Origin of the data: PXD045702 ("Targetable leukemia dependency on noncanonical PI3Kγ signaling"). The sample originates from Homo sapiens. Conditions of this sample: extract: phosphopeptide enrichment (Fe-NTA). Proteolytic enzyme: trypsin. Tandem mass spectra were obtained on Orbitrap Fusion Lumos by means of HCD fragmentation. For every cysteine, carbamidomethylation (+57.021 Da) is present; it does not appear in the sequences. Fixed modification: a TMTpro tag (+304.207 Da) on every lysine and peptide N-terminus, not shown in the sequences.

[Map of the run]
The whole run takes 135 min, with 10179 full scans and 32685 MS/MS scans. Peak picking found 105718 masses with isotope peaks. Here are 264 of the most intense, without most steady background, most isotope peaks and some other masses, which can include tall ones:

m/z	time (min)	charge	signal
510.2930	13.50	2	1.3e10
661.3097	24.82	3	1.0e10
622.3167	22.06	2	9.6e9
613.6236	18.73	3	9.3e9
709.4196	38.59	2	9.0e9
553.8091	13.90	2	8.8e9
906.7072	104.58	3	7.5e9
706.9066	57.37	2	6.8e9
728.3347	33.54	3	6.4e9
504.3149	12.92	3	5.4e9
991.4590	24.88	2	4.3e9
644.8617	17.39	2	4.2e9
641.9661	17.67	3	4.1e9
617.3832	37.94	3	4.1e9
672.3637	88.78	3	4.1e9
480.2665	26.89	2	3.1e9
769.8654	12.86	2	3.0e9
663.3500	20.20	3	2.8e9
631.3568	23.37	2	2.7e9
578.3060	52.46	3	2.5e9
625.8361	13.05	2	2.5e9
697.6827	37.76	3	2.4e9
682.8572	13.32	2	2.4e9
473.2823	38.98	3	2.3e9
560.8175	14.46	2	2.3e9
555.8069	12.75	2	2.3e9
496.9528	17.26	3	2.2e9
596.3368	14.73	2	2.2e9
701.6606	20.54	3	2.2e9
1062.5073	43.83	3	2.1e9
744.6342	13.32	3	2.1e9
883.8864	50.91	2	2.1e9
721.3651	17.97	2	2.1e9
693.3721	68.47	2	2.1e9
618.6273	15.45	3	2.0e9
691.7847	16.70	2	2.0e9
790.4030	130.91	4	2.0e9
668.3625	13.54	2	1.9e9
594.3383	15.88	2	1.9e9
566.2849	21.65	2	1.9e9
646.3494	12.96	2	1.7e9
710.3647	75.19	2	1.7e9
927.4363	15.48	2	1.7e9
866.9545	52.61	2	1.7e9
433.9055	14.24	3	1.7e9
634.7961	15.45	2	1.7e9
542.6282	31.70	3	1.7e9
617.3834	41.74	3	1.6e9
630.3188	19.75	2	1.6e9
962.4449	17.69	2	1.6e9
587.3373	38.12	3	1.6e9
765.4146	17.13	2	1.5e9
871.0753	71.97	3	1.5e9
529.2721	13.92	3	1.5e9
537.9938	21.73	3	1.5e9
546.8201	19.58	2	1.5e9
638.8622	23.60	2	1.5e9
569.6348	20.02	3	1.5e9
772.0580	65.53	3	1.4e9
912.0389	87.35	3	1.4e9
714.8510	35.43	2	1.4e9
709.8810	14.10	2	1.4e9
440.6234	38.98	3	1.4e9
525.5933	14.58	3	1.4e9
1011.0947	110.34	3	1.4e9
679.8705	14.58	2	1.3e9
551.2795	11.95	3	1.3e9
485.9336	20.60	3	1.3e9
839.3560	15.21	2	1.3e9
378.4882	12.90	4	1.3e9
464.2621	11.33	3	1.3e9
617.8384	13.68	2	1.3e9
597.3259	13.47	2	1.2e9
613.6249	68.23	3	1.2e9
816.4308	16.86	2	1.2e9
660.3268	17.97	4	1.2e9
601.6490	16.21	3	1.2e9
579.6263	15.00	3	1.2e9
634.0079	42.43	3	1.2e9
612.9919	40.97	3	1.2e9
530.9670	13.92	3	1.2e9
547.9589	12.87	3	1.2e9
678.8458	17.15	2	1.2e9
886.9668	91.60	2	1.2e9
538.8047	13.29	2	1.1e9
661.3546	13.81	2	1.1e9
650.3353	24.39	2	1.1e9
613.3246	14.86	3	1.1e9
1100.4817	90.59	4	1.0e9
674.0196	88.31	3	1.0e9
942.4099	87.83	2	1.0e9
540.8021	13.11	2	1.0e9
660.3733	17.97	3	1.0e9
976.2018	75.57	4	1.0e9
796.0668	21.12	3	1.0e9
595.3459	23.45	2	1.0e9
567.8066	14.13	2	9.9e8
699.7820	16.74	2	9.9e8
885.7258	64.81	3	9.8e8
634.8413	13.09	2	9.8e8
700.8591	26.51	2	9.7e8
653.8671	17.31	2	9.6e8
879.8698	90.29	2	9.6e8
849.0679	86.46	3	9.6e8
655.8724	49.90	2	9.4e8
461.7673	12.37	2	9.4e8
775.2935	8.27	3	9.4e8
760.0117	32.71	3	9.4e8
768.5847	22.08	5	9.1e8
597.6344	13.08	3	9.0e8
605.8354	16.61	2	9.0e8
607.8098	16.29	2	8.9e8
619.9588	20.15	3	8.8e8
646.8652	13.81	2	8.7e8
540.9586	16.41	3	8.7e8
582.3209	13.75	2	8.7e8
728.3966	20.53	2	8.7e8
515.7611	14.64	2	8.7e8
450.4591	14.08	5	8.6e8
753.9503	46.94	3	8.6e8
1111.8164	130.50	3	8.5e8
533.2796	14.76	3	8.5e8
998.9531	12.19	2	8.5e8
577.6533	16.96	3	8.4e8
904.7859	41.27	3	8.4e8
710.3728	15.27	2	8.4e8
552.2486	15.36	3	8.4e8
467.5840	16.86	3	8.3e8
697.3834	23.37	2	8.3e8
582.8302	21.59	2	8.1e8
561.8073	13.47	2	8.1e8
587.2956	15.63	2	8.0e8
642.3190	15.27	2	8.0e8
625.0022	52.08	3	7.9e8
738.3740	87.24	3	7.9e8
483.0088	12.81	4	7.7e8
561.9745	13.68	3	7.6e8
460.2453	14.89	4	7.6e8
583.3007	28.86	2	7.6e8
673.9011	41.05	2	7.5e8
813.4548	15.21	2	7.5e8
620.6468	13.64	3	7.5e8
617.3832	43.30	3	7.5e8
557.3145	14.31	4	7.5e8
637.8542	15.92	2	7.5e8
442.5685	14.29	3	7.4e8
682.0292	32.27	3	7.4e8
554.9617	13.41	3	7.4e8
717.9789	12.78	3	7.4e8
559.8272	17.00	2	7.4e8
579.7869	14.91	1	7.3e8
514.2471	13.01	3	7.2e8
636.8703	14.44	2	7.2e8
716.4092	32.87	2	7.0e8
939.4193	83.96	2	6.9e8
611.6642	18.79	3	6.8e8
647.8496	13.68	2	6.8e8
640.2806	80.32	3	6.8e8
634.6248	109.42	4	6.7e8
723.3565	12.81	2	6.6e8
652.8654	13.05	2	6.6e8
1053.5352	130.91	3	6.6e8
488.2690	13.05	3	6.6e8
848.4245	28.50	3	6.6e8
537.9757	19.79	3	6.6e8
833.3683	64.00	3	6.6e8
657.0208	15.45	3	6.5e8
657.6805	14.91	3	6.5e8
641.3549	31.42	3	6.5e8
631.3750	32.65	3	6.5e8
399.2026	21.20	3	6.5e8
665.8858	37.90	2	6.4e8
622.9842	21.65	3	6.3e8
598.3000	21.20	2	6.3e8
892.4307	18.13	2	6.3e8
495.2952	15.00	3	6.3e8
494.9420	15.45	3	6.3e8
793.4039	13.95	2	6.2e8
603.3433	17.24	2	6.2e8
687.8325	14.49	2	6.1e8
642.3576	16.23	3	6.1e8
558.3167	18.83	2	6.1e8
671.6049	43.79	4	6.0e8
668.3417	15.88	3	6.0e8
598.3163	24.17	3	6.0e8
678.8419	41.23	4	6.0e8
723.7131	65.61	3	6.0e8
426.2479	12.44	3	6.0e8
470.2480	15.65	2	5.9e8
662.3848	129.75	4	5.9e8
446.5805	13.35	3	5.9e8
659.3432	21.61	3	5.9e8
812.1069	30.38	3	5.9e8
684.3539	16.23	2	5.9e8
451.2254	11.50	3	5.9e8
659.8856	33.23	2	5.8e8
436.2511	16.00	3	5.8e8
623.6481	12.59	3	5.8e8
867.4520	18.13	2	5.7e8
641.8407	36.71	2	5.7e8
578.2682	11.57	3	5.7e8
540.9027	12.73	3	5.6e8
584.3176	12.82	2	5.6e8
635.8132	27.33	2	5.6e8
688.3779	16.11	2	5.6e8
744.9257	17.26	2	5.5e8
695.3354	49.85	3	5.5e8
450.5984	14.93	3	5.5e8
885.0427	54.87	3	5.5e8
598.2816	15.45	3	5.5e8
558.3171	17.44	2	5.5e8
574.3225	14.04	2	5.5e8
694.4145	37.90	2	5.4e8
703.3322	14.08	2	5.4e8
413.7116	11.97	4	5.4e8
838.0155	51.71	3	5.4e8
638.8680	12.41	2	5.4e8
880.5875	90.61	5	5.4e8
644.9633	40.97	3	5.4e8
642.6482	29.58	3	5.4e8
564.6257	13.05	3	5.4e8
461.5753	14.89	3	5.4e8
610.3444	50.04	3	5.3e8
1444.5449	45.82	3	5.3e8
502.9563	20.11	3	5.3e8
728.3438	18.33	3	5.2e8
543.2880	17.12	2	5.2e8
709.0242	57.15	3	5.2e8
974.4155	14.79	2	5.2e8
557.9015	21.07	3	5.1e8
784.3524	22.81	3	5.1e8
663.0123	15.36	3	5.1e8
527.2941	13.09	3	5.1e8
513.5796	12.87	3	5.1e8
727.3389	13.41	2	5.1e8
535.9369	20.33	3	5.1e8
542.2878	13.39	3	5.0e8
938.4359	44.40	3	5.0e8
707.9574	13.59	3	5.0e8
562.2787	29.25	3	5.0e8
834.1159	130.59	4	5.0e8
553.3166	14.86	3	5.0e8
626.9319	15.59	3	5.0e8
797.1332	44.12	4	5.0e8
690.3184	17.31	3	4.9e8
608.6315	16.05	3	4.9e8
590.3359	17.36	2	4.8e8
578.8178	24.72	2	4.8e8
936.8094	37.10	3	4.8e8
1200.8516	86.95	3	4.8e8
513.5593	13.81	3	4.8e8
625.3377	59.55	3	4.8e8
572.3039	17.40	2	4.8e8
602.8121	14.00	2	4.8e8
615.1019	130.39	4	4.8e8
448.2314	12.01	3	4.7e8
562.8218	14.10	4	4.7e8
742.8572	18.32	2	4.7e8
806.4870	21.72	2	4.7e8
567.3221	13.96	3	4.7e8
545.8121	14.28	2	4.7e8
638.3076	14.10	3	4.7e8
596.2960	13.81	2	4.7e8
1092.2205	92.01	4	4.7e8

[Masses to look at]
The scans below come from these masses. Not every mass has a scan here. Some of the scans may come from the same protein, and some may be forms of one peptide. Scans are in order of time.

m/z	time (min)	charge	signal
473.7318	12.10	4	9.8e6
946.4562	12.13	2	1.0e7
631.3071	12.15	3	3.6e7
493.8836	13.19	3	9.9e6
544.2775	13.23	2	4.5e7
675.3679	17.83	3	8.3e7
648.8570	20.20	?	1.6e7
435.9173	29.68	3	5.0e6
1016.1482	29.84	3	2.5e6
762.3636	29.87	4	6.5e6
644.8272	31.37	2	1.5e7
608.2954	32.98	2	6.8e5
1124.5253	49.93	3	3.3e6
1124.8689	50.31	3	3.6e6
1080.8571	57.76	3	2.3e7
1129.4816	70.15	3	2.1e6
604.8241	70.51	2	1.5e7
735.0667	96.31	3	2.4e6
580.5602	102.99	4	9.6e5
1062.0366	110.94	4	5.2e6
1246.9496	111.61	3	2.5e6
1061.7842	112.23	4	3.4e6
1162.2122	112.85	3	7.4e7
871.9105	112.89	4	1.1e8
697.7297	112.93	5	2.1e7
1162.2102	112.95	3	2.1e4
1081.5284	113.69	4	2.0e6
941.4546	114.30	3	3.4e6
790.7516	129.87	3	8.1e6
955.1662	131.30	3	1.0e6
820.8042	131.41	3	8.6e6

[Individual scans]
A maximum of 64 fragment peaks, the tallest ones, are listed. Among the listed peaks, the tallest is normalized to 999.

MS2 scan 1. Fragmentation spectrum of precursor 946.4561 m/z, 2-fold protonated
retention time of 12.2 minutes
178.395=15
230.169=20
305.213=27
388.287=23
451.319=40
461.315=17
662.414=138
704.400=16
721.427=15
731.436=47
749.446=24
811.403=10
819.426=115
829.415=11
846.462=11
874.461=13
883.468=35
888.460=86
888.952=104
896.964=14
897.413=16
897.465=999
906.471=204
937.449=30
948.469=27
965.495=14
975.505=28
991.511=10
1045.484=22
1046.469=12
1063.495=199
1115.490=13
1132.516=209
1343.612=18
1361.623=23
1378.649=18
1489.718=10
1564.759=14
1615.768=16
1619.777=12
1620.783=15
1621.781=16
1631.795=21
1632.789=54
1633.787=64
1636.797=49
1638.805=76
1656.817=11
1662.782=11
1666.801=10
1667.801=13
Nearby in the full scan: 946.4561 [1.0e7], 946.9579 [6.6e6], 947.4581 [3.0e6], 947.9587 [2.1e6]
Best hit: RNEDEDS[Phospho]PNK, secure
Protein: Large ribosomal subunit protein eL31 (RPL31, P62899)
Marked peaks: 897.465 -> precursor-H3PO4^2, 1132.516 -> b7-H3PO4, 1063.495 -> b6, 662.414 -> y3, 819.426 -> b4, 731.436 -> y4-H3PO4, 451.319 -> y1, 937.449 -> precursor-H2O^2, 975.505 -> y6-H3PO4, 305.213 -> intact tag, 948.469 -> b5, 1045.484 -> b6-H2O, 1343.612 -> b9-H3PO4, 461.315 -> b1, 704.400 -> b3, 1046.469 -> b6-NH3, 829.415 -> y4, 846.462 -> y5-H3PO4, 811.403 -> y4-H2O

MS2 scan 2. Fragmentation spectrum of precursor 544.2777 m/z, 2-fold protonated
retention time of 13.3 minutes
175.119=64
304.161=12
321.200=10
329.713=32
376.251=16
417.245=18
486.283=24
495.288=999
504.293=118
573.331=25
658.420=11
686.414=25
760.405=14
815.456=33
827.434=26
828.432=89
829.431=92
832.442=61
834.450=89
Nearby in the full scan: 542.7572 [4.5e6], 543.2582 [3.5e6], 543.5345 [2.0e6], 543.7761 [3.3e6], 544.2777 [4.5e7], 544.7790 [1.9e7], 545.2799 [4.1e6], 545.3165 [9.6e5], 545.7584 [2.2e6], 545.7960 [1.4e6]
Best hit: no confident match

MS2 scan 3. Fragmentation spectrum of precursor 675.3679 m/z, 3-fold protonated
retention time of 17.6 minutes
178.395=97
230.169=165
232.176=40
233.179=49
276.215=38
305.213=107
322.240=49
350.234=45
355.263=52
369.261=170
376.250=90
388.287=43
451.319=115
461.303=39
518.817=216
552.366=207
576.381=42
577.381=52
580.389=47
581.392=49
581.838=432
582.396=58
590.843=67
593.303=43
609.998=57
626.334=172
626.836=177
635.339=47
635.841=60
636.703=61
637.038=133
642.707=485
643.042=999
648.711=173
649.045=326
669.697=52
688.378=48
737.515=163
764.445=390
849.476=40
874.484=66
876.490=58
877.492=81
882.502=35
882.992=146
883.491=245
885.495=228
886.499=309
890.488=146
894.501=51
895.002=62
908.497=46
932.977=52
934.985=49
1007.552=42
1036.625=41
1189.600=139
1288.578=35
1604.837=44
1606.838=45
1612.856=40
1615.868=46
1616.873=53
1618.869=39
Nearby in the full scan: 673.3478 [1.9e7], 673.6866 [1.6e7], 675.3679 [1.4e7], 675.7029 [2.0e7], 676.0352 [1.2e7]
Best hit: KPSDGS[Phospho]PDTK, secure
Protein: Proline-rich protein PRCC (PRCC, Q92733)
Marked peaks: 643.042 -> precursor-H3PO4^3 isotope, 642.707 -> precursor-H3PO4^3, 581.838 -> b6-H3PO4^2, 764.445 -> y4, 518.817 -> b4^2, 552.366 -> y2, 369.261 -> b1^2, 737.515 -> b1, 890.488 -> y6-H3PO4, 1189.600 -> y9-H3PO4, 451.319 -> y1, 305.213 -> intact tag, 669.697 -> precursor-NH3^3, 1036.625 -> b4, 461.303 -> b3^2

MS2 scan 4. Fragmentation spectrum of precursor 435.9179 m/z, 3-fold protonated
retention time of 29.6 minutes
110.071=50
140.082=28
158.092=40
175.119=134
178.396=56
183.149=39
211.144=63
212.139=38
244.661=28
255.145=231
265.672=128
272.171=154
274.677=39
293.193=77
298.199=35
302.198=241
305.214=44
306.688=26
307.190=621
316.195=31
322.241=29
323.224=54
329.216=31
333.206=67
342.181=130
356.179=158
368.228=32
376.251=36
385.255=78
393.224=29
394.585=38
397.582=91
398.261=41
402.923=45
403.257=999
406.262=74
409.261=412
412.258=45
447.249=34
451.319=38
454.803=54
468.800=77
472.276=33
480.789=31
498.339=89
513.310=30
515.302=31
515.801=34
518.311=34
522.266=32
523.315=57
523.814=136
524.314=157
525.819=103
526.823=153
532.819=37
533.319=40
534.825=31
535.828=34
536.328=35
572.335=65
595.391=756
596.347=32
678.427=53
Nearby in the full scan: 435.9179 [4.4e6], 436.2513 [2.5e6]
Best hit: unassigned

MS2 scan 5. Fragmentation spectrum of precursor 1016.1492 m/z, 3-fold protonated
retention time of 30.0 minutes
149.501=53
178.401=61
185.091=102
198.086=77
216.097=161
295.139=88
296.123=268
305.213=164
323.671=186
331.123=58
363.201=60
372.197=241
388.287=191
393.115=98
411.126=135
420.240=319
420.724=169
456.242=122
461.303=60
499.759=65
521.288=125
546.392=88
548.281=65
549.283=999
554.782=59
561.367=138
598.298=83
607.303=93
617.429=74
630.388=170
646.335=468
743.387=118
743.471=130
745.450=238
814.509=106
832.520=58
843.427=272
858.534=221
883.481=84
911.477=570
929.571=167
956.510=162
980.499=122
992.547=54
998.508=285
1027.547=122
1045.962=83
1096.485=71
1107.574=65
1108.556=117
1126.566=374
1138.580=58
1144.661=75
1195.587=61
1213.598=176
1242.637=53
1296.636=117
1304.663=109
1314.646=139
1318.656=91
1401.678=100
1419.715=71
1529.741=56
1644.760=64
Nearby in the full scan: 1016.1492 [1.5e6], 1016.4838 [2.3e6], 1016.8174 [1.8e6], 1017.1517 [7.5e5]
Best hit: DEPPPASQSTSQDCSQALKQS[Phospho]P, secure
Protein: Transport and Golgi organization protein 1 homolog (MIA3, Q5JRA6)
Marked peaks: 549.283 -> b2, 911.477 -> b6, 646.335 -> b3, 1126.566 -> b8, 420.240 -> b1, 998.508 -> b7, 843.427 -> y4, 745.450 -> y4-H3PO4, 858.534 -> y5-H3PO4, 1213.598 -> b9, 929.571 -> y6-H3PO4, 305.213 -> intact tag, 956.510 -> y5, 216.097 -> int SQ, 1314.646 -> b10, 561.367 -> int KQ, 411.126 -> y3, 521.288 -> a2, 980.499 -> b7-H2O, 1027.547 -> y6, 743.387 -> b4, 1108.556 -> b8-H2O, 1296.636 -> b10-H2O, 185.091 -> y2-H3PO4, 1401.678 -> b11, 393.115 -> y3-H2O, 1318.656 -> b19^2, 546.392 -> int LK, 883.481 -> a6, 198.086 -> int SQ-H2O, 1144.661 -> y8-H3PO4, 617.429 -> int ALK, 1419.715 -> y10-H3PO4, 1644.760 -> b13, 1195.587 -> b9-H2O, 363.201 -> int PPPA, 1138.580 -> y7-NH3, 331.123 -> int SQD, 1529.741 -> b12, 1242.637 -> y8

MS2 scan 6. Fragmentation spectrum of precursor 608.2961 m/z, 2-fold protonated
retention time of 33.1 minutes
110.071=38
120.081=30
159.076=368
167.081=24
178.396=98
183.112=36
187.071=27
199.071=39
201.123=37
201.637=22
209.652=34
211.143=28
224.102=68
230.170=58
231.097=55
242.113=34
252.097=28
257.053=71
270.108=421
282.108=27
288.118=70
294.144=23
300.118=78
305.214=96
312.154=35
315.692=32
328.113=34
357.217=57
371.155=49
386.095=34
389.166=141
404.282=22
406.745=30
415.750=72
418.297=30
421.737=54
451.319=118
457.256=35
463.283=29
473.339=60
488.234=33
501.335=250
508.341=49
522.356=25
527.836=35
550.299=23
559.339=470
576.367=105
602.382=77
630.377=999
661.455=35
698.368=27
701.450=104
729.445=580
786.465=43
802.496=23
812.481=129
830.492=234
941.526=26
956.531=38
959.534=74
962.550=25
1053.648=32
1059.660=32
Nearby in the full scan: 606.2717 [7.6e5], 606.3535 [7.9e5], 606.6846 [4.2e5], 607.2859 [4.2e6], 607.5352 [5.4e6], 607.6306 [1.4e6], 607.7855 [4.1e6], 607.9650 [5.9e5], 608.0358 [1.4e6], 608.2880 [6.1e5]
Best hit: PVEVTES[Phospho]A, secure
Protein: UDP-N-acetylglucosamine--peptide N-acetylglucosaminyltransferase 110 kDa subunit (OGT, O15294)
Marked peaks: 630.377 -> b3, 729.445 -> b4, 159.076 -> y2-H3PO4, 501.335 -> b2, 830.492 -> b5, 389.166 -> y4-H3PO4, 812.481 -> b5-H2O, 701.450 -> a4, 305.214 -> intact tag, 602.382 -> a3, 959.534 -> b6, 257.053 -> y2, 288.118 -> y3-H3PO4, 473.339 -> a2, 231.097 -> int TE, 201.123 -> int VT, 183.112 -> int VT-H2O, 386.095 -> y3, 488.234 -> y5-H3PO4, 941.526 -> b6-H2O, 802.496 -> a5

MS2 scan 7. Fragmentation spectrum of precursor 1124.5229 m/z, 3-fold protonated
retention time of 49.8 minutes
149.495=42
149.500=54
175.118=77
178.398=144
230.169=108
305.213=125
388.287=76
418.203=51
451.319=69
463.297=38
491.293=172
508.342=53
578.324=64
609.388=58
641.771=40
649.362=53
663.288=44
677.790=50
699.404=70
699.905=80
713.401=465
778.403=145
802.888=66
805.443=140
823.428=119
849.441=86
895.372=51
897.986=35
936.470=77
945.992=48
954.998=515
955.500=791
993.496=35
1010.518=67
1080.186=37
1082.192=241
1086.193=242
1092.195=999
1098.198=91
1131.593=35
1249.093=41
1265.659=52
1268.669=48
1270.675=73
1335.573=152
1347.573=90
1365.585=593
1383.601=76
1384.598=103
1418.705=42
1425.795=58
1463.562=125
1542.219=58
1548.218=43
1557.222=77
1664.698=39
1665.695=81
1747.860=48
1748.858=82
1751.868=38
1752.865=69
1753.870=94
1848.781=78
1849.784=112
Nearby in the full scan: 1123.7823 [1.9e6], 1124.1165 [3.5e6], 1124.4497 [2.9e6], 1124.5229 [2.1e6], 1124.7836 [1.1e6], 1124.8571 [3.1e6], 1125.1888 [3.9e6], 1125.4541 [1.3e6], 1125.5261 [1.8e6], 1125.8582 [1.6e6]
Best hit: WSAEASGKPSPSDPGSGTATMMNS[Phospho]SSR, outside chance / WSAEASGKPSPSDPGSGTATMMNSS[Phospho]SR, outside chance / WSAEASGKPSPSDPGSGTATMMNSSS[Phospho]R, outside chance
Protein: Transport and Golgi organization protein 1 homolog (MIA3, Q5JRA6)
Marked peaks for the leading candidate: 955.500 -> b13^2 isotope, 1365.585 -> y14-H3PO4, 954.998 -> b13^2, 713.401 -> b8^2, 491.293 -> b1, 778.403 -> b4, 805.443 -> b10^2, 305.213 -> intact tag, 1463.562 -> y14, 1849.784 -> y19-H3PO4 isotope, 849.441 -> b5, 1848.781 -> y19-H3PO4, 175.118 -> y1, 936.470 -> b6, 578.324 -> b2, 1425.795 -> b8, 649.362 -> b3, 418.203 -> y4-H3PO4, 895.372 -> y8-H3PO4, 945.992 -> b13-H2O^2, 663.288 -> y6-H3PO4, 1664.698 -> y17-H3PO4, 463.297 -> a1, 993.496 -> b7

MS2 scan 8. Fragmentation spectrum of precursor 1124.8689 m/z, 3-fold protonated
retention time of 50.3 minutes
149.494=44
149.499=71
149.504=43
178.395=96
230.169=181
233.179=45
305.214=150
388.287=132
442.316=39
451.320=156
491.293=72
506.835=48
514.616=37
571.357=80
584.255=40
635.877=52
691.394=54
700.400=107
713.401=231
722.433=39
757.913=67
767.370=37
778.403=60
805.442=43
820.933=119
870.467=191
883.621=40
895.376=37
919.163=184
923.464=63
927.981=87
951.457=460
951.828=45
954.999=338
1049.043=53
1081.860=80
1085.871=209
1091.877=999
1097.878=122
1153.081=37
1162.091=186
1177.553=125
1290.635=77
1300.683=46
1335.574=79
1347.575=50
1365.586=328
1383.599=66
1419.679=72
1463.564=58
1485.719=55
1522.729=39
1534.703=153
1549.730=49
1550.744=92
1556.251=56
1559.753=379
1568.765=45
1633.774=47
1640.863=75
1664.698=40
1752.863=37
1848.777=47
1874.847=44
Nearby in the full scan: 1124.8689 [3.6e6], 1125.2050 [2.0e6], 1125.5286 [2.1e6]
Best hit: WSAEASGKPSPSDPGSGTATMMNSS[Phospho]SR picked at isotope +1, outside chance / WSAEASGKPSPSDPGSGTATMMNS[Phospho]SSR picked at isotope +1, outside chance / WSAEASGKPSPSDPGSGTAT[Phospho]MMNSSSR picked at isotope +1, outside chance / WSAEASGKPSPSDPGSGTATMMNSSS[Phospho]R picked at isotope +1, outside chance
Protein: Transport and Golgi organization protein 1 homolog (MIA3, Q5JRA6), if the peptide is right
Marked peaks for the leading candidate: 954.999 -> b13^2, 1365.586 -> y14-H3PO4, 713.401 -> b8^2, 305.214 -> intact tag, 491.293 -> b1, 1419.679 -> b23-H2O^2, 778.403 -> b4, 1463.564 -> y14, 1848.777 -> y19-H3PO4, 805.442 -> b10^2, 1664.698 -> y17-H3PO4, 895.376 -> y8-H3PO4

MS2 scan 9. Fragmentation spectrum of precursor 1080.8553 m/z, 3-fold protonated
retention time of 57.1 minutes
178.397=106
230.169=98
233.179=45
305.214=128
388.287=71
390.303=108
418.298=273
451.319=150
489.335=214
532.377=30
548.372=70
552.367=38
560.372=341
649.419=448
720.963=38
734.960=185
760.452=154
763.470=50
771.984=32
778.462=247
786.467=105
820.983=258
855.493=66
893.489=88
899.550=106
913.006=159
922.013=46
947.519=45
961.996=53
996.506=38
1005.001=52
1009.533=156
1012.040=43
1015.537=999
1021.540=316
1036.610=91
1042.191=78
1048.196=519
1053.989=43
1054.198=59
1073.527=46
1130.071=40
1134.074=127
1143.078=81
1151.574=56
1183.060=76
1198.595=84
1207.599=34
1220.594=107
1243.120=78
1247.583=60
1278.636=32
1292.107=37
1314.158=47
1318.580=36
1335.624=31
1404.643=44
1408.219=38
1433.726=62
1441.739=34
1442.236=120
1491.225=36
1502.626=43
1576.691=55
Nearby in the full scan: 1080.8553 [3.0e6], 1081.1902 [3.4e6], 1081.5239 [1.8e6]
Best hit: IAAPELHKGDS[Phospho]DS[Phospho]EEDEPTK, secure
Protein: Proline-rich protein PRCC (PRCC, Q92733)
Marked peaks: 1048.196 -> precursor-H3PO4^3, 649.419 -> y3, 560.372 -> b3, 418.298 -> b1, 820.983 -> b10^2, 778.462 -> y4, 489.335 -> b2, 734.960 -> b8^2, 913.006 -> b12-H3PO4^2, 760.452 -> y4-H2O, 451.319 -> y1, 305.214 -> intact tag, 390.303 -> a1, 1220.594 -> y8-H3PO4, 899.550 -> b6, 786.467 -> b5, 1036.610 -> b7, 893.489 -> y5, 1183.060 -> b16-H3PO4^2, 855.493 -> b11-H3PO4^2, 1247.583 -> b17-H3PO4^2, 1151.574 -> y7, 961.996 -> b12^2, 763.470 -> b9^2, 1502.626 -> y10-H3PO4, 1053.989 -> y13-H3PO4^2, 552.367 -> y2, 996.506 -> b13-H3PO4^2, 1292.107 -> y17-H3PO4^2, 1318.580 -> y8, 1335.624 -> y9-H3PO4, 532.377 -> a3

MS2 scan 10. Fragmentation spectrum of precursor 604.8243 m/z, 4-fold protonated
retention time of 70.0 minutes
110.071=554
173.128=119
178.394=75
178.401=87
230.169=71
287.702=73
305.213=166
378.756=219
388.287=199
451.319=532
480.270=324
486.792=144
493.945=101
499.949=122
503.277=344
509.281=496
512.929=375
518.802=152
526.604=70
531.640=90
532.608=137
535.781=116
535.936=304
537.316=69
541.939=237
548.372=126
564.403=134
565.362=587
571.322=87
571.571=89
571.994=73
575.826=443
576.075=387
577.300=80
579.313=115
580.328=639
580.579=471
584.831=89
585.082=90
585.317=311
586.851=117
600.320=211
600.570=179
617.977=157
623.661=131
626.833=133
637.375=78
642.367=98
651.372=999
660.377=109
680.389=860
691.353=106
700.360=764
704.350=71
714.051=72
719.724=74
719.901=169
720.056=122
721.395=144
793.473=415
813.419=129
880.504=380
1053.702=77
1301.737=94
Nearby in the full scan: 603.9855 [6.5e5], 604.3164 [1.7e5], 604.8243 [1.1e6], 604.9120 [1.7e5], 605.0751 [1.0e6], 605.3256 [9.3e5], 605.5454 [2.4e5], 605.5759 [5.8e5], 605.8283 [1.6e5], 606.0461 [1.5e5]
Best hit: LRLS[Phospho]TDTVEHSLDNK, secure
Protein: Caspase-2 (CASP2, P42575)
Marked peaks: 651.372 -> b9-H3PO4^2, 680.389 -> y3, 700.360 -> b9^2, 580.328 -> precursor-H3PO4^4, 565.362 -> y2, 110.071 -> immonium H, 451.319 -> y1, 509.281 -> y6^2, 580.579 -> precursor-H3PO4^4 isotope, 793.473 -> y4, 880.504 -> y5, 512.929 -> b10^3, 541.939 -> b11^3, 378.756 -> b4-H3PO4^2, 600.320 -> precursor-H2O^4, 600.570 -> precursor-NH3^4, 719.901 -> b10-H3PO4^2, 305.213 -> intact tag, 617.977 -> b13^3, 486.792 -> b6-H3PO4^2, 626.833 -> b8-H2O^2, 586.851 -> b8-H3PO4^2, 535.781 -> b6^2, 691.353 -> b9-H2O^2, 1301.737 -> b9-H3PO4, 577.300 -> b7-H2O^2, 287.702 -> b2^2, 537.316 -> b7-H3PO4^2

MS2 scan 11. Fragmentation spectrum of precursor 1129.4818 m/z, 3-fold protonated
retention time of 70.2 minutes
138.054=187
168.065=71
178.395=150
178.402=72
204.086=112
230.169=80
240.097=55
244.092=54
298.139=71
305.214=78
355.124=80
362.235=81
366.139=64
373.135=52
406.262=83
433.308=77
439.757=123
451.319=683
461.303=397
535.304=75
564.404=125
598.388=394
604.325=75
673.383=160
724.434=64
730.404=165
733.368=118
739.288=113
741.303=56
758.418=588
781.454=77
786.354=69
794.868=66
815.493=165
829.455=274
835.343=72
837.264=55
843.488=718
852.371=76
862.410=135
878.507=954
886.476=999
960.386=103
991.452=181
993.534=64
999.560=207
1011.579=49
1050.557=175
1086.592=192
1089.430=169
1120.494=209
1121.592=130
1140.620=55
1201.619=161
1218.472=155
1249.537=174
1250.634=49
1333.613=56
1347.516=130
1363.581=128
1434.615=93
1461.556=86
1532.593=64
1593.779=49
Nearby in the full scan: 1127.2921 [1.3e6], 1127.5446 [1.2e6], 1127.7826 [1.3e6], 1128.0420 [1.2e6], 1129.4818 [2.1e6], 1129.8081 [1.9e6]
Best hit: TES[Phospho]EEEEENAS[Phospho]LDEQDSLGACFK picked at isotope +1, secure
Protein: Histone lysine demethylase PHF8 (PHF8, Q9UPP1)
Marked peaks: 886.476 -> y5, 451.319 -> y1, 758.418 -> y3, 598.388 -> y2, 829.455 -> y4, 1120.494 -> b7-H3PO4, 999.560 -> y6, 1086.592 -> y7, 991.452 -> b6-H3PO4, 1249.537 -> b8-H3PO4, 1089.430 -> b6, 1201.619 -> y8, 1218.472 -> b7, 862.410 -> b5-H3PO4, 1347.516 -> b8, 1363.581 -> b9-H3PO4, 733.368 -> b4-H3PO4, 960.386 -> b5, 1434.615 -> b10-H3PO4, 1461.556 -> b9, 406.262 -> b1, 355.124 -> int EEN-H2O, 305.214 -> intact tag, 433.308 -> y1-H2O, 604.325 -> b3-H3PO4, 535.304 -> b2, 1532.593 -> b10, 244.092 -> int EN, 373.135 -> int EEN

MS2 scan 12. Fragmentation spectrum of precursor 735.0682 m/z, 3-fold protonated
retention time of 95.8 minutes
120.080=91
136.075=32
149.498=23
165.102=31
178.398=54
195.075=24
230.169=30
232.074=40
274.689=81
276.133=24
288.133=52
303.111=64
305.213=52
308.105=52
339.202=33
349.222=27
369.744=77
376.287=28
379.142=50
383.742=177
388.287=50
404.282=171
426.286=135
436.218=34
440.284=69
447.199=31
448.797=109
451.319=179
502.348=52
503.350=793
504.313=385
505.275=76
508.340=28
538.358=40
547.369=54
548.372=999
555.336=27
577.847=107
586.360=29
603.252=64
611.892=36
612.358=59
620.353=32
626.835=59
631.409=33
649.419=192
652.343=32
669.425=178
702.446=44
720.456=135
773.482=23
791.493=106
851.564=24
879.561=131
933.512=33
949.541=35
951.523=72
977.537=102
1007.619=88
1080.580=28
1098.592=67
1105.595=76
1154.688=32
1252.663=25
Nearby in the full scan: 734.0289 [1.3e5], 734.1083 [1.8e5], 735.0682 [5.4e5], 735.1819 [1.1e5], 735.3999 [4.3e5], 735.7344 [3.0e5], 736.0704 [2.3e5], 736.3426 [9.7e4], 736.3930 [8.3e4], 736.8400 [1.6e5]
Best hit: VVPS[Phospho]PLQFCAATPK, secure
Protein: Little elongation complex subunit 1 (ICE1, Q9Y2F5)
Marked peaks: 548.372 -> y2, 503.350 -> b2, 649.419 -> y3, 451.319 -> y1, 669.425 -> b4-H3PO4, 404.282 -> b1, 720.456 -> y4, 879.561 -> b6-H3PO4, 791.493 -> y5, 977.537 -> b6, 120.080 -> immonium F, 1007.619 -> b7-H3PO4, 274.689 -> y2^2, 1105.595 -> b7, 951.523 -> y6, 1098.592 -> y7, 603.252 -> int PS[Phospho]PLQ, 303.111 -> int CAA, 305.213 -> intact tag, 308.105 -> int FC, 379.142 -> int FCA, 702.446 -> y4-H2O, 232.074 -> int CA, 949.541 -> a6, 339.202 -> int PLQ, 631.409 -> y3-H2O, 933.512 -> y6-H2O, 1154.688 -> b8-H3PO4, 1080.580 -> y7-H2O, 376.287 -> a1, 1252.663 -> b8, 276.133 -> int QF, 773.482 -> y5-H2O

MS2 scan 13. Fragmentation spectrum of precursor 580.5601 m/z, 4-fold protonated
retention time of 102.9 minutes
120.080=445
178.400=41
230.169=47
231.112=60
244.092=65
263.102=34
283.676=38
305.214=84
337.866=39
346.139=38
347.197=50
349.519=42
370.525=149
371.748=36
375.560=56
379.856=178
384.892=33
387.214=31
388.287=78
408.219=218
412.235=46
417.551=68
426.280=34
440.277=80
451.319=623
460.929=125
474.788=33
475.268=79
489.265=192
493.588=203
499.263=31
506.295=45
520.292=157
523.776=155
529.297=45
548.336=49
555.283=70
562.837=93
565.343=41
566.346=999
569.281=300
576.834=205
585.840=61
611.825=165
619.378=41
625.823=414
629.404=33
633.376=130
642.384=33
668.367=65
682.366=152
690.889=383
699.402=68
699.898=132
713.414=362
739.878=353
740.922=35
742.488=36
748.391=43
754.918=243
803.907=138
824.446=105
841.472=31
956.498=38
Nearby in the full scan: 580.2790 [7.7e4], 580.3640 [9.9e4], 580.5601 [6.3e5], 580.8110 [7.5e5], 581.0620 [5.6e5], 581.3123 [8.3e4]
Best hit: RVS[Phospho]LHCLLDQFDK, secure
Protein: Protein DENND6A (DENND6A, Q8IWF6)
Marked peaks: 566.346 -> y2, 451.319 -> y1, 120.080 -> immonium F, 625.823 -> b7^2, 690.889 -> b9-H3PO4^2, 713.414 -> y3, 739.878 -> b9^2, 569.281 -> b6^2, 754.918 -> b10-H3PO4^2, 576.834 -> b7-H3PO4^2, 493.588 -> b9^3, 489.265 -> b5^2, 379.856 -> b6^3, 520.292 -> b6-H3PO4^2, 682.366 -> b8^2, 803.907 -> b10^2, 633.376 -> b8-H3PO4^2, 824.446 -> y4-NH3, 305.214 -> intact tag, 440.277 -> b5-H3PO4^2, 417.551 -> b7^3, 244.092 -> int DQ, 548.336 -> y2-H2O, 412.235 -> y4-H2O^2, 283.676 -> y2^2, 956.498 -> y5, 742.488 -> b4-H3PO4, 371.748 -> b4-H3PO4^2, 263.102 -> int FD, 629.404 -> b3-H3PO4, 841.472 -> y4

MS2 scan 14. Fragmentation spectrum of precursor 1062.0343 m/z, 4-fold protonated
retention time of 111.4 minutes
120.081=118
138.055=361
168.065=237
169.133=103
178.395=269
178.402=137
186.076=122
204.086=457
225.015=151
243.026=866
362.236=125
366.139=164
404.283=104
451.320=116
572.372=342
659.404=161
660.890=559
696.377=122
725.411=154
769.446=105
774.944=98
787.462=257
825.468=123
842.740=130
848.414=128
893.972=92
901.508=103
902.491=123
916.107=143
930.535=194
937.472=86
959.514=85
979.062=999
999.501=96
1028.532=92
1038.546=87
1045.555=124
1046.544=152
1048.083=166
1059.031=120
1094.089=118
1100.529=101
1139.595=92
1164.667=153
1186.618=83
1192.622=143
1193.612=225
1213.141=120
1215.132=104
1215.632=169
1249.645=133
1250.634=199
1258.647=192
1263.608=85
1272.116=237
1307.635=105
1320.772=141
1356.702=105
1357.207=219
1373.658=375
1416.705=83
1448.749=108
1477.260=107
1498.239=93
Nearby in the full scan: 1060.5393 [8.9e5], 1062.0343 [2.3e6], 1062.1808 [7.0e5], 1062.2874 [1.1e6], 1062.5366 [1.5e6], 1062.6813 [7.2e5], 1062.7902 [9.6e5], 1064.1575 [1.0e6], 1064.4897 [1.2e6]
Best hit: GPLSQNGSFGPSPVSGGECS[Phospho]PPLTVEPPVRPLSATLNR picked at isotope +2, uncertain / GPLSQN[Deamidated]GSFGPSPVS[Phospho]GGECSPPLTVEPPVRPLSATLNR picked at isotope +1, uncertain
Protein: Transport and Golgi organization protein 1 homolog (MIA3, Q5JRA6)
Marked peaks for the leading candidate: 979.062 -> y18^2, 660.890 -> y12^2, 572.372 -> b3, 787.462 -> b5, 1357.207 -> y26-H3PO4^2 isotope, 930.535 -> y17^2, 1258.647 -> y24-H3PO4^2, 1215.632 -> y23-H3PO4^2 isotope, 659.404 -> b4, 725.411 -> y13^2, 1192.622 -> b9, 1320.772 -> y12, 1249.645 -> b10, 362.236 -> b1, 1045.555 -> b8, 825.468 -> y15^2, 120.081 -> immonium F, 1448.749 -> y28-H3PO4^2, 1477.260 -> y29-H3PO4^2, 1307.635 -> y24^2, 769.446 -> b5-H2O, 1356.702 -> y26-H3PO4^2, 1215.132 -> y23-H3PO4^2, 901.508 -> b6, 774.944 -> y14^2, 1028.532 -> b8-NH3, 937.472 -> y26^3, 1186.618 -> y22-H3PO4^2, 1416.705 -> b12-NH3

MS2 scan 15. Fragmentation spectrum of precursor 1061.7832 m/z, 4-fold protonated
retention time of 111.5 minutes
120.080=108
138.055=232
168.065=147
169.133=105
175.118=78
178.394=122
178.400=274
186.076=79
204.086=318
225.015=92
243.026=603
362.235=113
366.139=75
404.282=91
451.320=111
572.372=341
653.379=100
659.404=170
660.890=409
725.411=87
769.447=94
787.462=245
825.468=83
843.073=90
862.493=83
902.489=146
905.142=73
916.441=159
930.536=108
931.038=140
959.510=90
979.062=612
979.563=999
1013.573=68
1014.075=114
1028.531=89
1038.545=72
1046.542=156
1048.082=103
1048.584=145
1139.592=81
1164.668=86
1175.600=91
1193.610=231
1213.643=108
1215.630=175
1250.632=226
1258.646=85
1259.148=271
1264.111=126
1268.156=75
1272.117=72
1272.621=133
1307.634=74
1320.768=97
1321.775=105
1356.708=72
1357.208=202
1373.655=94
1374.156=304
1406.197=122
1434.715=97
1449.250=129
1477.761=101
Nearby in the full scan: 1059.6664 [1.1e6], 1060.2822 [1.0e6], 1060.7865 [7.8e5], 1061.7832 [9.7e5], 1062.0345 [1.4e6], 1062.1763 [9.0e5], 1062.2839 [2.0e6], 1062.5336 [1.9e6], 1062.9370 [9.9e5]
Best hit: GPLSQN[Deamidated]GSFGPSPVSGGECS[Phospho]PPLTVEPPVRPLSATLNR, probable
Protein: Transport and Golgi organization protein 1 homolog (MIA3, Q5JRA6)
Marked peaks: 979.563 -> y18^2 isotope, 979.062 -> y18^2, 660.890 -> y12^2, 572.372 -> b3, 787.462 -> b5, 1193.610 -> b9, 1250.632 -> b10, 1357.208 -> y26-H3PO4^2 isotope, 659.404 -> b4, 1046.542 -> b8, 902.489 -> b6, 931.038 -> y17^2 isotope, 1264.111 -> y23^2, 1014.075 -> y19-H3PO4^2 isotope, 362.235 -> b1, 930.536 -> y17^2, 120.080 -> immonium F, 1321.775 -> y12 isotope, 1320.768 -> y12, 1434.715 -> b12, 769.447 -> b5-H2O, 1175.600 -> b9-H2O, 959.510 -> b7, 1028.531 -> b8-H2O, 725.411 -> y13^2, 1258.646 -> y24-H3PO4^2, 825.468 -> y15^2, 175.118 -> y1, 1307.634 -> y24^2, 1356.708 -> y26-H3PO4^2, 1013.573 -> y19-H3PO4^2

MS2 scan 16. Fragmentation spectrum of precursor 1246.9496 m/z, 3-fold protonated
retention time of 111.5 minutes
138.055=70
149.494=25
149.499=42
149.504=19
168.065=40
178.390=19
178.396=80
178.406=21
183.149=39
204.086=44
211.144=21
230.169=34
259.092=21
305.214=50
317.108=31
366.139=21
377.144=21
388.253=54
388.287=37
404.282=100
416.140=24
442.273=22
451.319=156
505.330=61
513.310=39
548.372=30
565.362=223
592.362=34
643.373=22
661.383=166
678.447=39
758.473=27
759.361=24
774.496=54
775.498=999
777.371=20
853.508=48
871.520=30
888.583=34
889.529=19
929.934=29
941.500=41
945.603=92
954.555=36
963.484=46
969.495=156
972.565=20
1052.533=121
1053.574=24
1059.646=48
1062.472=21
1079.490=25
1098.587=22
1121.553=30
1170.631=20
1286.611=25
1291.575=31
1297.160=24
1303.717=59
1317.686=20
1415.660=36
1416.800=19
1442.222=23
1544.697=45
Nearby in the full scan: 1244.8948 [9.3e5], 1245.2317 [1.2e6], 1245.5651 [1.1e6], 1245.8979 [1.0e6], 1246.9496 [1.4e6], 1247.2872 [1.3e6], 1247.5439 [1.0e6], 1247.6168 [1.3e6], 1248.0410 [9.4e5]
Best hit: unknown

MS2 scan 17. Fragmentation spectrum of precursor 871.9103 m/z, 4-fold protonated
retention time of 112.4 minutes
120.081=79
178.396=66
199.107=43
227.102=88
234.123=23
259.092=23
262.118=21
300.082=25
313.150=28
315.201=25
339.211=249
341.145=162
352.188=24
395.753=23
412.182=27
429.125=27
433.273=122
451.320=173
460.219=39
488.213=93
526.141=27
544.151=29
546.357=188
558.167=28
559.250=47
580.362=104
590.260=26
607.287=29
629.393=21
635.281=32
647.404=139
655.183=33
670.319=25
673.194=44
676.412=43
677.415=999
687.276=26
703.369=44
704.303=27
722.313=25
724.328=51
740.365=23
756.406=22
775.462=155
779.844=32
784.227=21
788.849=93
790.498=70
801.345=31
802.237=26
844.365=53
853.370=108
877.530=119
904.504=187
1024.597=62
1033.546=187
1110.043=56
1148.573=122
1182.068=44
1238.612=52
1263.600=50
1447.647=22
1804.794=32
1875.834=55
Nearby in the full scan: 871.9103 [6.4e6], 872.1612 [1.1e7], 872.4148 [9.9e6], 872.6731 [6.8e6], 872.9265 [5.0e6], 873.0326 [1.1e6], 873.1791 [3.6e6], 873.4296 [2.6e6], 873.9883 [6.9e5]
Best hit: QITQEEDDS[Phospho]DEEVAPENFFSLPEK, secure
Protein: Proline-rich protein PRCC (PRCC, Q92733)
Marked peaks: 677.415 -> y3, 339.211 -> y3^2, 546.357 -> b2, 1033.546 -> b6, 904.504 -> b5, 451.320 -> y1, 341.145 -> int PEN, 775.462 -> b4, 647.404 -> b3, 1148.573 -> b7, 433.273 -> b1, 877.530 -> y5, 580.362 -> y2, 488.213 -> int PENF, 227.102 -> int PE, 120.081 -> immonium F, 790.498 -> y4, 1024.597 -> y6, 1875.834 -> b14-H3PO4, 1263.600 -> b8, 199.107 -> int PE-CO, 635.281 -> int PENFF, 1804.794 -> b13-H3PO4, 412.182 -> int APEN, 722.313 -> int PENFFS, 234.123 -> int NF-CO, 395.753 -> y4^2, 259.092 -> int EE, 1447.647 -> b10-H3PO4, 756.406 -> y10^2, 629.393 -> b3-H2O, 262.118 -> int NF

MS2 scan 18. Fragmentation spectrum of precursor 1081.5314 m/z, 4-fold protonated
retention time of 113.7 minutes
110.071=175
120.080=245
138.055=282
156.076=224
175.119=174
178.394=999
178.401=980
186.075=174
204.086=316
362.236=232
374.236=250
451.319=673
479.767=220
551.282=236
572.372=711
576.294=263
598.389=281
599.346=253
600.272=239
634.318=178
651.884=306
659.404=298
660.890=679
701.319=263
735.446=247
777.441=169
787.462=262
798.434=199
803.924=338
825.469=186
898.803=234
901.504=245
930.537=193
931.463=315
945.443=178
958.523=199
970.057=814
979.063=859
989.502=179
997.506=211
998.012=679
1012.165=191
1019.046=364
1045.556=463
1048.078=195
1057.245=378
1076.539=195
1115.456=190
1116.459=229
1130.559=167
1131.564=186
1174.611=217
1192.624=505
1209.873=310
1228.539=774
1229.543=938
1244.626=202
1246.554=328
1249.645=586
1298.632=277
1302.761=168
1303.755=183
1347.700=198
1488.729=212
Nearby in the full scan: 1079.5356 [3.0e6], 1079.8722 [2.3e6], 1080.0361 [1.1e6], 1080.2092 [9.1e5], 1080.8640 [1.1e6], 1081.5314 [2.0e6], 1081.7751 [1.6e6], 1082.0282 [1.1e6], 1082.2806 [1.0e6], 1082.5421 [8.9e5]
Best hit: GPLSQNGSFGPS[Phospho]PVSGGECS[Phospho]PPLTVEPPVRPLSATLNR, uncertain / GPLSQNGSFGPSPVS[Phospho]GGECS[Phospho]PPLTVEPPVRPLSATLNR, outside chance / GPLSQNGSFGPS[Phospho]PVS[Phospho]GGECSPPLTVEPPVRPLSATLNR, outside chance
Protein: Transport and Golgi organization protein 1 homolog (MIA3, Q5JRA6)
Marked peaks for the leading candidate: 979.063 -> y18^2, 970.057 -> y18-H2O^2, 572.372 -> b3, 660.890 -> y12^2, 1249.645 -> b10, 1192.624 -> b9, 1045.556 -> b8, 651.884 -> y12-H2O^2, 659.404 -> b4, 1298.632 -> y24-H2O^2, 787.462 -> b5, 120.080 -> immonium F, 901.504 -> b6, 362.236 -> b1, 1174.611 -> b9-H2O, 1488.729 -> y28-H3PO4^2, 958.523 -> b7, 930.537 -> y17^2, 825.469 -> y15^2, 1303.755 -> y12-NH3, 175.119 -> y1, 1302.761 -> y12-H2O

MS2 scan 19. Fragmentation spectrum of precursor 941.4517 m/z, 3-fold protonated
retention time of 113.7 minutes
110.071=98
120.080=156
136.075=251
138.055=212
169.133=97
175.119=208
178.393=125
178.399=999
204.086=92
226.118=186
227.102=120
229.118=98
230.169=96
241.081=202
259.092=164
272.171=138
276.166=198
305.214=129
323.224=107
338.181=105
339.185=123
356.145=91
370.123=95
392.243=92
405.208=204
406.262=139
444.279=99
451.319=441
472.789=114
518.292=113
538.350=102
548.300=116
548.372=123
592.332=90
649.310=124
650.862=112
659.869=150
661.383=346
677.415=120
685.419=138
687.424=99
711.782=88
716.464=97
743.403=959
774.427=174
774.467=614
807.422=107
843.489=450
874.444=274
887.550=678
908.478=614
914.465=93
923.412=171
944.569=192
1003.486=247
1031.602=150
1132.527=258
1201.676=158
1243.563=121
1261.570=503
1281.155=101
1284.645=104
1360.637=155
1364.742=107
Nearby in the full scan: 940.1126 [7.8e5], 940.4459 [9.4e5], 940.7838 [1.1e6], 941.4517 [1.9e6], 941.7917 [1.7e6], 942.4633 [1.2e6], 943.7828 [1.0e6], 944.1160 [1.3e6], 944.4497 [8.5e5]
Best hit: ENLLIGSTS[Phospho]YVEEEMPQIETR, uncertain / ENLLIGST[Phospho]SYVEEEMPQIETR, outside chance
Protein: Protein ECT2 (ECT2, Q9H8V3)
Marked peaks for the leading candidate: 743.403 -> y6, 887.550 -> b5, 774.467 -> b4, 1261.570 -> y10, 661.383 -> b3, 874.444 -> y7, 1132.527 -> y9, 136.075 -> immonium Y, 1003.486 -> y8, 175.119 -> y1, 405.208 -> y3, 241.081 -> int EE-H2O, 276.166 -> y2, 944.569 -> b6, 226.118 -> int PQ, 259.092 -> int EE, 1201.676 -> b9-H3PO4, 1360.637 -> y11, 1031.602 -> b7, 406.262 -> a1, 305.214 -> intact tag, 1243.563 -> y10-H2O, 548.300 -> b2, 518.292 -> y4, 1364.742 -> b10-H3PO4, 229.118 -> int VE

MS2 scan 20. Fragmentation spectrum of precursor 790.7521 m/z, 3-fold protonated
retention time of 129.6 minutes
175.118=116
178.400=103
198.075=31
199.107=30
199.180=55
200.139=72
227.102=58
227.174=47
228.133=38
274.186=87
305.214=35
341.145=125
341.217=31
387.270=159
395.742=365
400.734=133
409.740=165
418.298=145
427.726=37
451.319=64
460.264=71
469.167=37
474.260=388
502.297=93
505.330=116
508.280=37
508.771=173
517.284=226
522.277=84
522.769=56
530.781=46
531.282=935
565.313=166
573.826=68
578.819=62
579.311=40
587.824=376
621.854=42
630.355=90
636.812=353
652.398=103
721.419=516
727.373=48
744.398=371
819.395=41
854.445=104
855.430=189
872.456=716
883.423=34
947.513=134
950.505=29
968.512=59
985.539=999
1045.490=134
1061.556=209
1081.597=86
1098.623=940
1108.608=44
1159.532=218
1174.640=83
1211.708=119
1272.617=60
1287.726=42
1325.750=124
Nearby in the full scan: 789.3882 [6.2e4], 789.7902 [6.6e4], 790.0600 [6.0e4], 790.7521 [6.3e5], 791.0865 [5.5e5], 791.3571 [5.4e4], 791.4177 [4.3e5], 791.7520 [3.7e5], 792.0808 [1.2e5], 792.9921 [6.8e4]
Best hit: LSFS[Phospho]PENILIQNQDIVR, secure
Protein: Little elongation complex subunit 1 (ICE1, Q9Y2F5)
Marked peaks: 985.539 -> y8, 1098.623 -> y9, 872.456 -> y7, 721.419 -> b4-H3PO4, 744.398 -> y6, 1159.532 -> b7, 1061.556 -> b7-H3PO4, 855.430 -> y7-NH3, 387.270 -> y3, 418.298 -> b1, 1045.490 -> b6, 947.513 -> b6-H3PO4, 341.145 -> int PEN, 1325.750 -> y11, 1211.708 -> y10, 175.118 -> y1, 505.330 -> b2, 854.445 -> y7-H2O, 652.398 -> b3, 502.297 -> y4, 630.355 -> y5, 274.186 -> y2, 1081.597 -> y9-NH3, 1174.640 -> b8-H3PO4, 200.139 -> int NI-CO, 1272.617 -> b8, 968.512 -> y8-NH3, 227.102 -> int PE, 199.180 -> int IL-CO, 727.373 -> y6-NH3, 227.174 -> int IL, 1287.726 -> b9-H3PO4, 819.395 -> b4, 228.133 -> int NI, 427.726 -> y7-H2O^2, 305.214 -> intact tag, 341.217 -> int NIL, 199.107 -> int PE-CO

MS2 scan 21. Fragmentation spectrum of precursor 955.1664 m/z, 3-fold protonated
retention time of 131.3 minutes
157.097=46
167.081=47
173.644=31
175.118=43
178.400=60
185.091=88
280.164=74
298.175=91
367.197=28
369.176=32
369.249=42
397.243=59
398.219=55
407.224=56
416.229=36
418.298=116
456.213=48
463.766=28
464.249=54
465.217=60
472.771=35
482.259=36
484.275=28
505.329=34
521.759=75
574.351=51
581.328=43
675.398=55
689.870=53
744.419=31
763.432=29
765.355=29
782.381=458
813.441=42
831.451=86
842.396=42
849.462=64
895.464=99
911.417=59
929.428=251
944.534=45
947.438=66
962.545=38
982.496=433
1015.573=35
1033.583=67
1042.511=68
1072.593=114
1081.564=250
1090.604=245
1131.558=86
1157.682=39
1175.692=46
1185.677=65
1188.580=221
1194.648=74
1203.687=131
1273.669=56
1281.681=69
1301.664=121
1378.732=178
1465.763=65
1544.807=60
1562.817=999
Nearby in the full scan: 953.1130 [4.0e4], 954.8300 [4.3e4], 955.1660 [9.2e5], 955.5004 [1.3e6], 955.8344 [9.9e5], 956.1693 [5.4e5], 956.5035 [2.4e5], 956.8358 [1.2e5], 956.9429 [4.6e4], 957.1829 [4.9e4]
Best hit: LSS[Phospho]TSSLAGIPSPSLVSLPSFFER, favoured / LSST[Phospho]SSLAGIPSPSLVSLPSFFER, outside chance
Protein: Protein ECT2 (ECT2, Q9H8V3)
Marked peaks for the leading candidate: 1562.817 -> y14, 782.381 -> y6, 982.496 -> y8, 929.428 -> b6-H2O, 1081.564 -> y9, 1090.604 -> b9-H3PO4, 1188.580 -> b9, 1378.732 -> y12, 1203.687 -> b10-H3PO4, 1301.664 -> b10, 418.298 -> b1, 895.464 -> y7, 298.175 -> int IPS, 185.091 -> int PS, 1131.558 -> b8, 1194.648 -> y10, 280.164 -> int IPS-H2O, 1281.681 -> y11, 1042.511 -> b7-H2O, 1033.583 -> b8-H3PO4, 947.438 -> b6, 1465.763 -> y13, 849.462 -> b6-H3PO4, 1544.807 -> y14-H2O, 397.243 -> int PSLV, 1273.669 -> a10, 675.398 -> b4-H3PO4, 689.870 -> y12^2, 574.351 -> b3-H3PO4, 167.081 -> int PS-H2O, 157.097 -> int PS-CO, 175.118 -> y1, 581.328 -> int PSPSLV, 842.396 -> b5-H2O, 962.545 -> b7-H3PO4, 482.259 -> int PSPSL, 505.329 -> b2, 369.176 -> int PSPS, 765.355 -> y6-NH3, 484.275 -> int PSLVS

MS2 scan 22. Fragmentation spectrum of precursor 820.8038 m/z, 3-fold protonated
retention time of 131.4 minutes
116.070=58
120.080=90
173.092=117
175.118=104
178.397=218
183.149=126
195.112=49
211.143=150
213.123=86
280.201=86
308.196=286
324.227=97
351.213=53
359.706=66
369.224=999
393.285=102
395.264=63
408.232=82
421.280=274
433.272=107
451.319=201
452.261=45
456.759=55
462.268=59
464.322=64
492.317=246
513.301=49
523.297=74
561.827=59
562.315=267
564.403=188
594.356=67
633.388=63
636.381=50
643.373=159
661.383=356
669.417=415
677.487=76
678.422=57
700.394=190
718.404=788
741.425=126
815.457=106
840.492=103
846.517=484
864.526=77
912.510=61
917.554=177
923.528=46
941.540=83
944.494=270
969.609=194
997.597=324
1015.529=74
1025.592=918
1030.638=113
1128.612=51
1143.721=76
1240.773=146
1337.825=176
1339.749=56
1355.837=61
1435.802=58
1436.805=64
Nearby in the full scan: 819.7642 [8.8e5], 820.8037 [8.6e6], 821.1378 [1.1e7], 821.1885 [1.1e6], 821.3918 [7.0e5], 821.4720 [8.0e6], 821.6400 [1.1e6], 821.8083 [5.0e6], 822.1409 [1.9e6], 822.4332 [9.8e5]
Best hit: QEVGPPLPPLLAPLIAT[Phospho]PPR, secure
Protein: Little elongation complex subunit 1 (ICE1, Q9Y2F5)
Marked peaks: 369.224 -> y3, 1025.592 -> b7, 718.404 -> b4, 846.517 -> y8-H3PO4, 669.417 -> y13-H3PO4^2, 661.383 -> b3, 997.597 -> a7, 308.196 -> int PPL, 421.280 -> int LPPL, 944.494 -> y8, 562.315 -> b2, 492.317 -> int PPLLA, 700.394 -> b4-H2O, 917.554 -> y9-H3PO4, 1337.825 -> y13-H3PO4, 643.373 -> b3-H2O, 211.143 -> int PL, 1240.773 -> y12-H3PO4, 183.149 -> int PL-CO, 1030.638 -> y10-H3PO4, 433.272 -> b1, 815.457 -> b5, 175.118 -> y1, 324.227 -> int PLL, 941.540 -> y18-NH3^2, 1143.721 -> y11-H3PO4, 523.297 -> y5-H3PO4, 1015.529 -> y9, 1436.805 -> y13 isotope, 395.264 -> int PLLA, 633.388 -> a3, 912.510 -> b6, 1435.802 -> y13, 351.213 -> y3-H2O, 1128.612 -> y10, 636.381 -> y6-H3PO4, 195.112 -> int PP, 452.261 -> y4-H3PO4

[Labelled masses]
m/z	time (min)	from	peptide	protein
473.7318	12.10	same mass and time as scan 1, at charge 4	RNEDEDS[Phospho]PNK	RPL31
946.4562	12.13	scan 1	RNEDEDS[Phospho]PNK	RPL31
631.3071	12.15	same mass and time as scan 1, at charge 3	RNEDEDS[Phospho]PNK	RPL31
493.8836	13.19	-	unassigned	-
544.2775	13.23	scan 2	unassigned	-
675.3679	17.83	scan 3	KPSDGS[Phospho]PDTK	PRCC
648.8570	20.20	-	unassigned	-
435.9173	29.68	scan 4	unassigned	-
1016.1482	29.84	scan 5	DEPPPASQSTSQDCSQALKQS[Phospho]P	MIA3
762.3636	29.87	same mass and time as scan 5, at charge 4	DEPPPASQSTSQDCSQALKQS[Phospho]P	MIA3
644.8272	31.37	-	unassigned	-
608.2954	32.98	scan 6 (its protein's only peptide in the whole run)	PVEVTES[Phospho]A	OGT (rests on one peptide)
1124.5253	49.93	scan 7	WSAEASGKPSPSDPGSGTATMMNS[Phospho]SSR (site uncertain)	MIA3
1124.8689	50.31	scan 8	WSAEASGKPSPSDPGSGTATMMNSS[Phospho]SR picked at isotope +1 (only a guess)	MIA3, if the peptide is right
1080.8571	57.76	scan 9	IAAPELHKGDS[Phospho]DS[Phospho]EEDEPTK	PRCC
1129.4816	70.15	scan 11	TES[Phospho]EEEEENAS[Phospho]LDEQDSLGACFK picked at isotope +1	PHF8
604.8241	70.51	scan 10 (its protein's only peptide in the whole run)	LRLS[Phospho]TDTVEHSLDNK	CASP2 (rests on one peptide)
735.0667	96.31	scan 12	VVPS[Phospho]PLQFCAATPK	ICE1
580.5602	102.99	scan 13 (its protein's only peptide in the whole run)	RVS[Phospho]LHCLLDQFDK	DENND6A (rests on one peptide)
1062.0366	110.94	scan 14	GPLSQNGSFGPSPVSGGECS[Phospho]PPLTVEPPVRPLSATLNR picked at isotope +2 (modification uncertain)	MIA3
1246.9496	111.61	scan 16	unassigned	-
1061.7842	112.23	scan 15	GPLSQN[Deamidated]GSFGPSPVSGGECS[Phospho]PPLTVEPPVRPLSATLNR	MIA3
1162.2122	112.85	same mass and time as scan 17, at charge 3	QITQEEDDS[Phospho]DEEVAPENFFSLPEK	PRCC
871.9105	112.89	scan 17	QITQEEDDS[Phospho]DEEVAPENFFSLPEK	PRCC
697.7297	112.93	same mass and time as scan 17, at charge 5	QITQEEDDS[Phospho]DEEVAPENFFSLPEK	PRCC
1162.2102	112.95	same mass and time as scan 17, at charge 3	QITQEEDDS[Phospho]DEEVAPENFFSLPEK	PRCC
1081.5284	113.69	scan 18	GPLSQNGSFGPS[Phospho]PVSGGECS[Phospho]PPLTVEPPVRPLSATLNR (site uncertain)	MIA3
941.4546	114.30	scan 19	ENLLIGSTS[Phospho]YVEEEMPQIETR (site uncertain)	ECT2
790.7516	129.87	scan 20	LSFS[Phospho]PENILIQNQDIVR	ICE1
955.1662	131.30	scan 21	LSS[Phospho]TSSLAGIPSPSLVSLPSFFER (site uncertain)	ECT2
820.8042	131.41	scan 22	QEVGPPLPPLLAPLIAT[Phospho]PPR	ICE1

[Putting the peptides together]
- Scans 3, 9 and 17: 3 peptides of Proline-rich protein PRCC (PRCC, Q92733). These scans cover residues 147-166, 207-216 and 259-282 of its 491 residues.
- Scans 5, 7, 14, 15 and 18: 3 peptides of Transport and Golgi organization protein 1 homolog (MIA3, Q5JRA6). These scans cover residues 1659-1696, 1716-1742 and 1886-1907 of its 1907 residues. Scan 8 may belong here too.
- Scans 12, 20 and 22: 3 peptides of Little elongation complex subunit 1 (ICE1, Q9Y2F5). These scans cover residues 957-973, 1626-1645 and 1709-1722 of its 2266 residues.
- Scans 19 and 21: 2 peptides of Protein ECT2 (ECT2, Q9H8V3). These scans cover residues 32-52 and 878-901 of its 914 residues.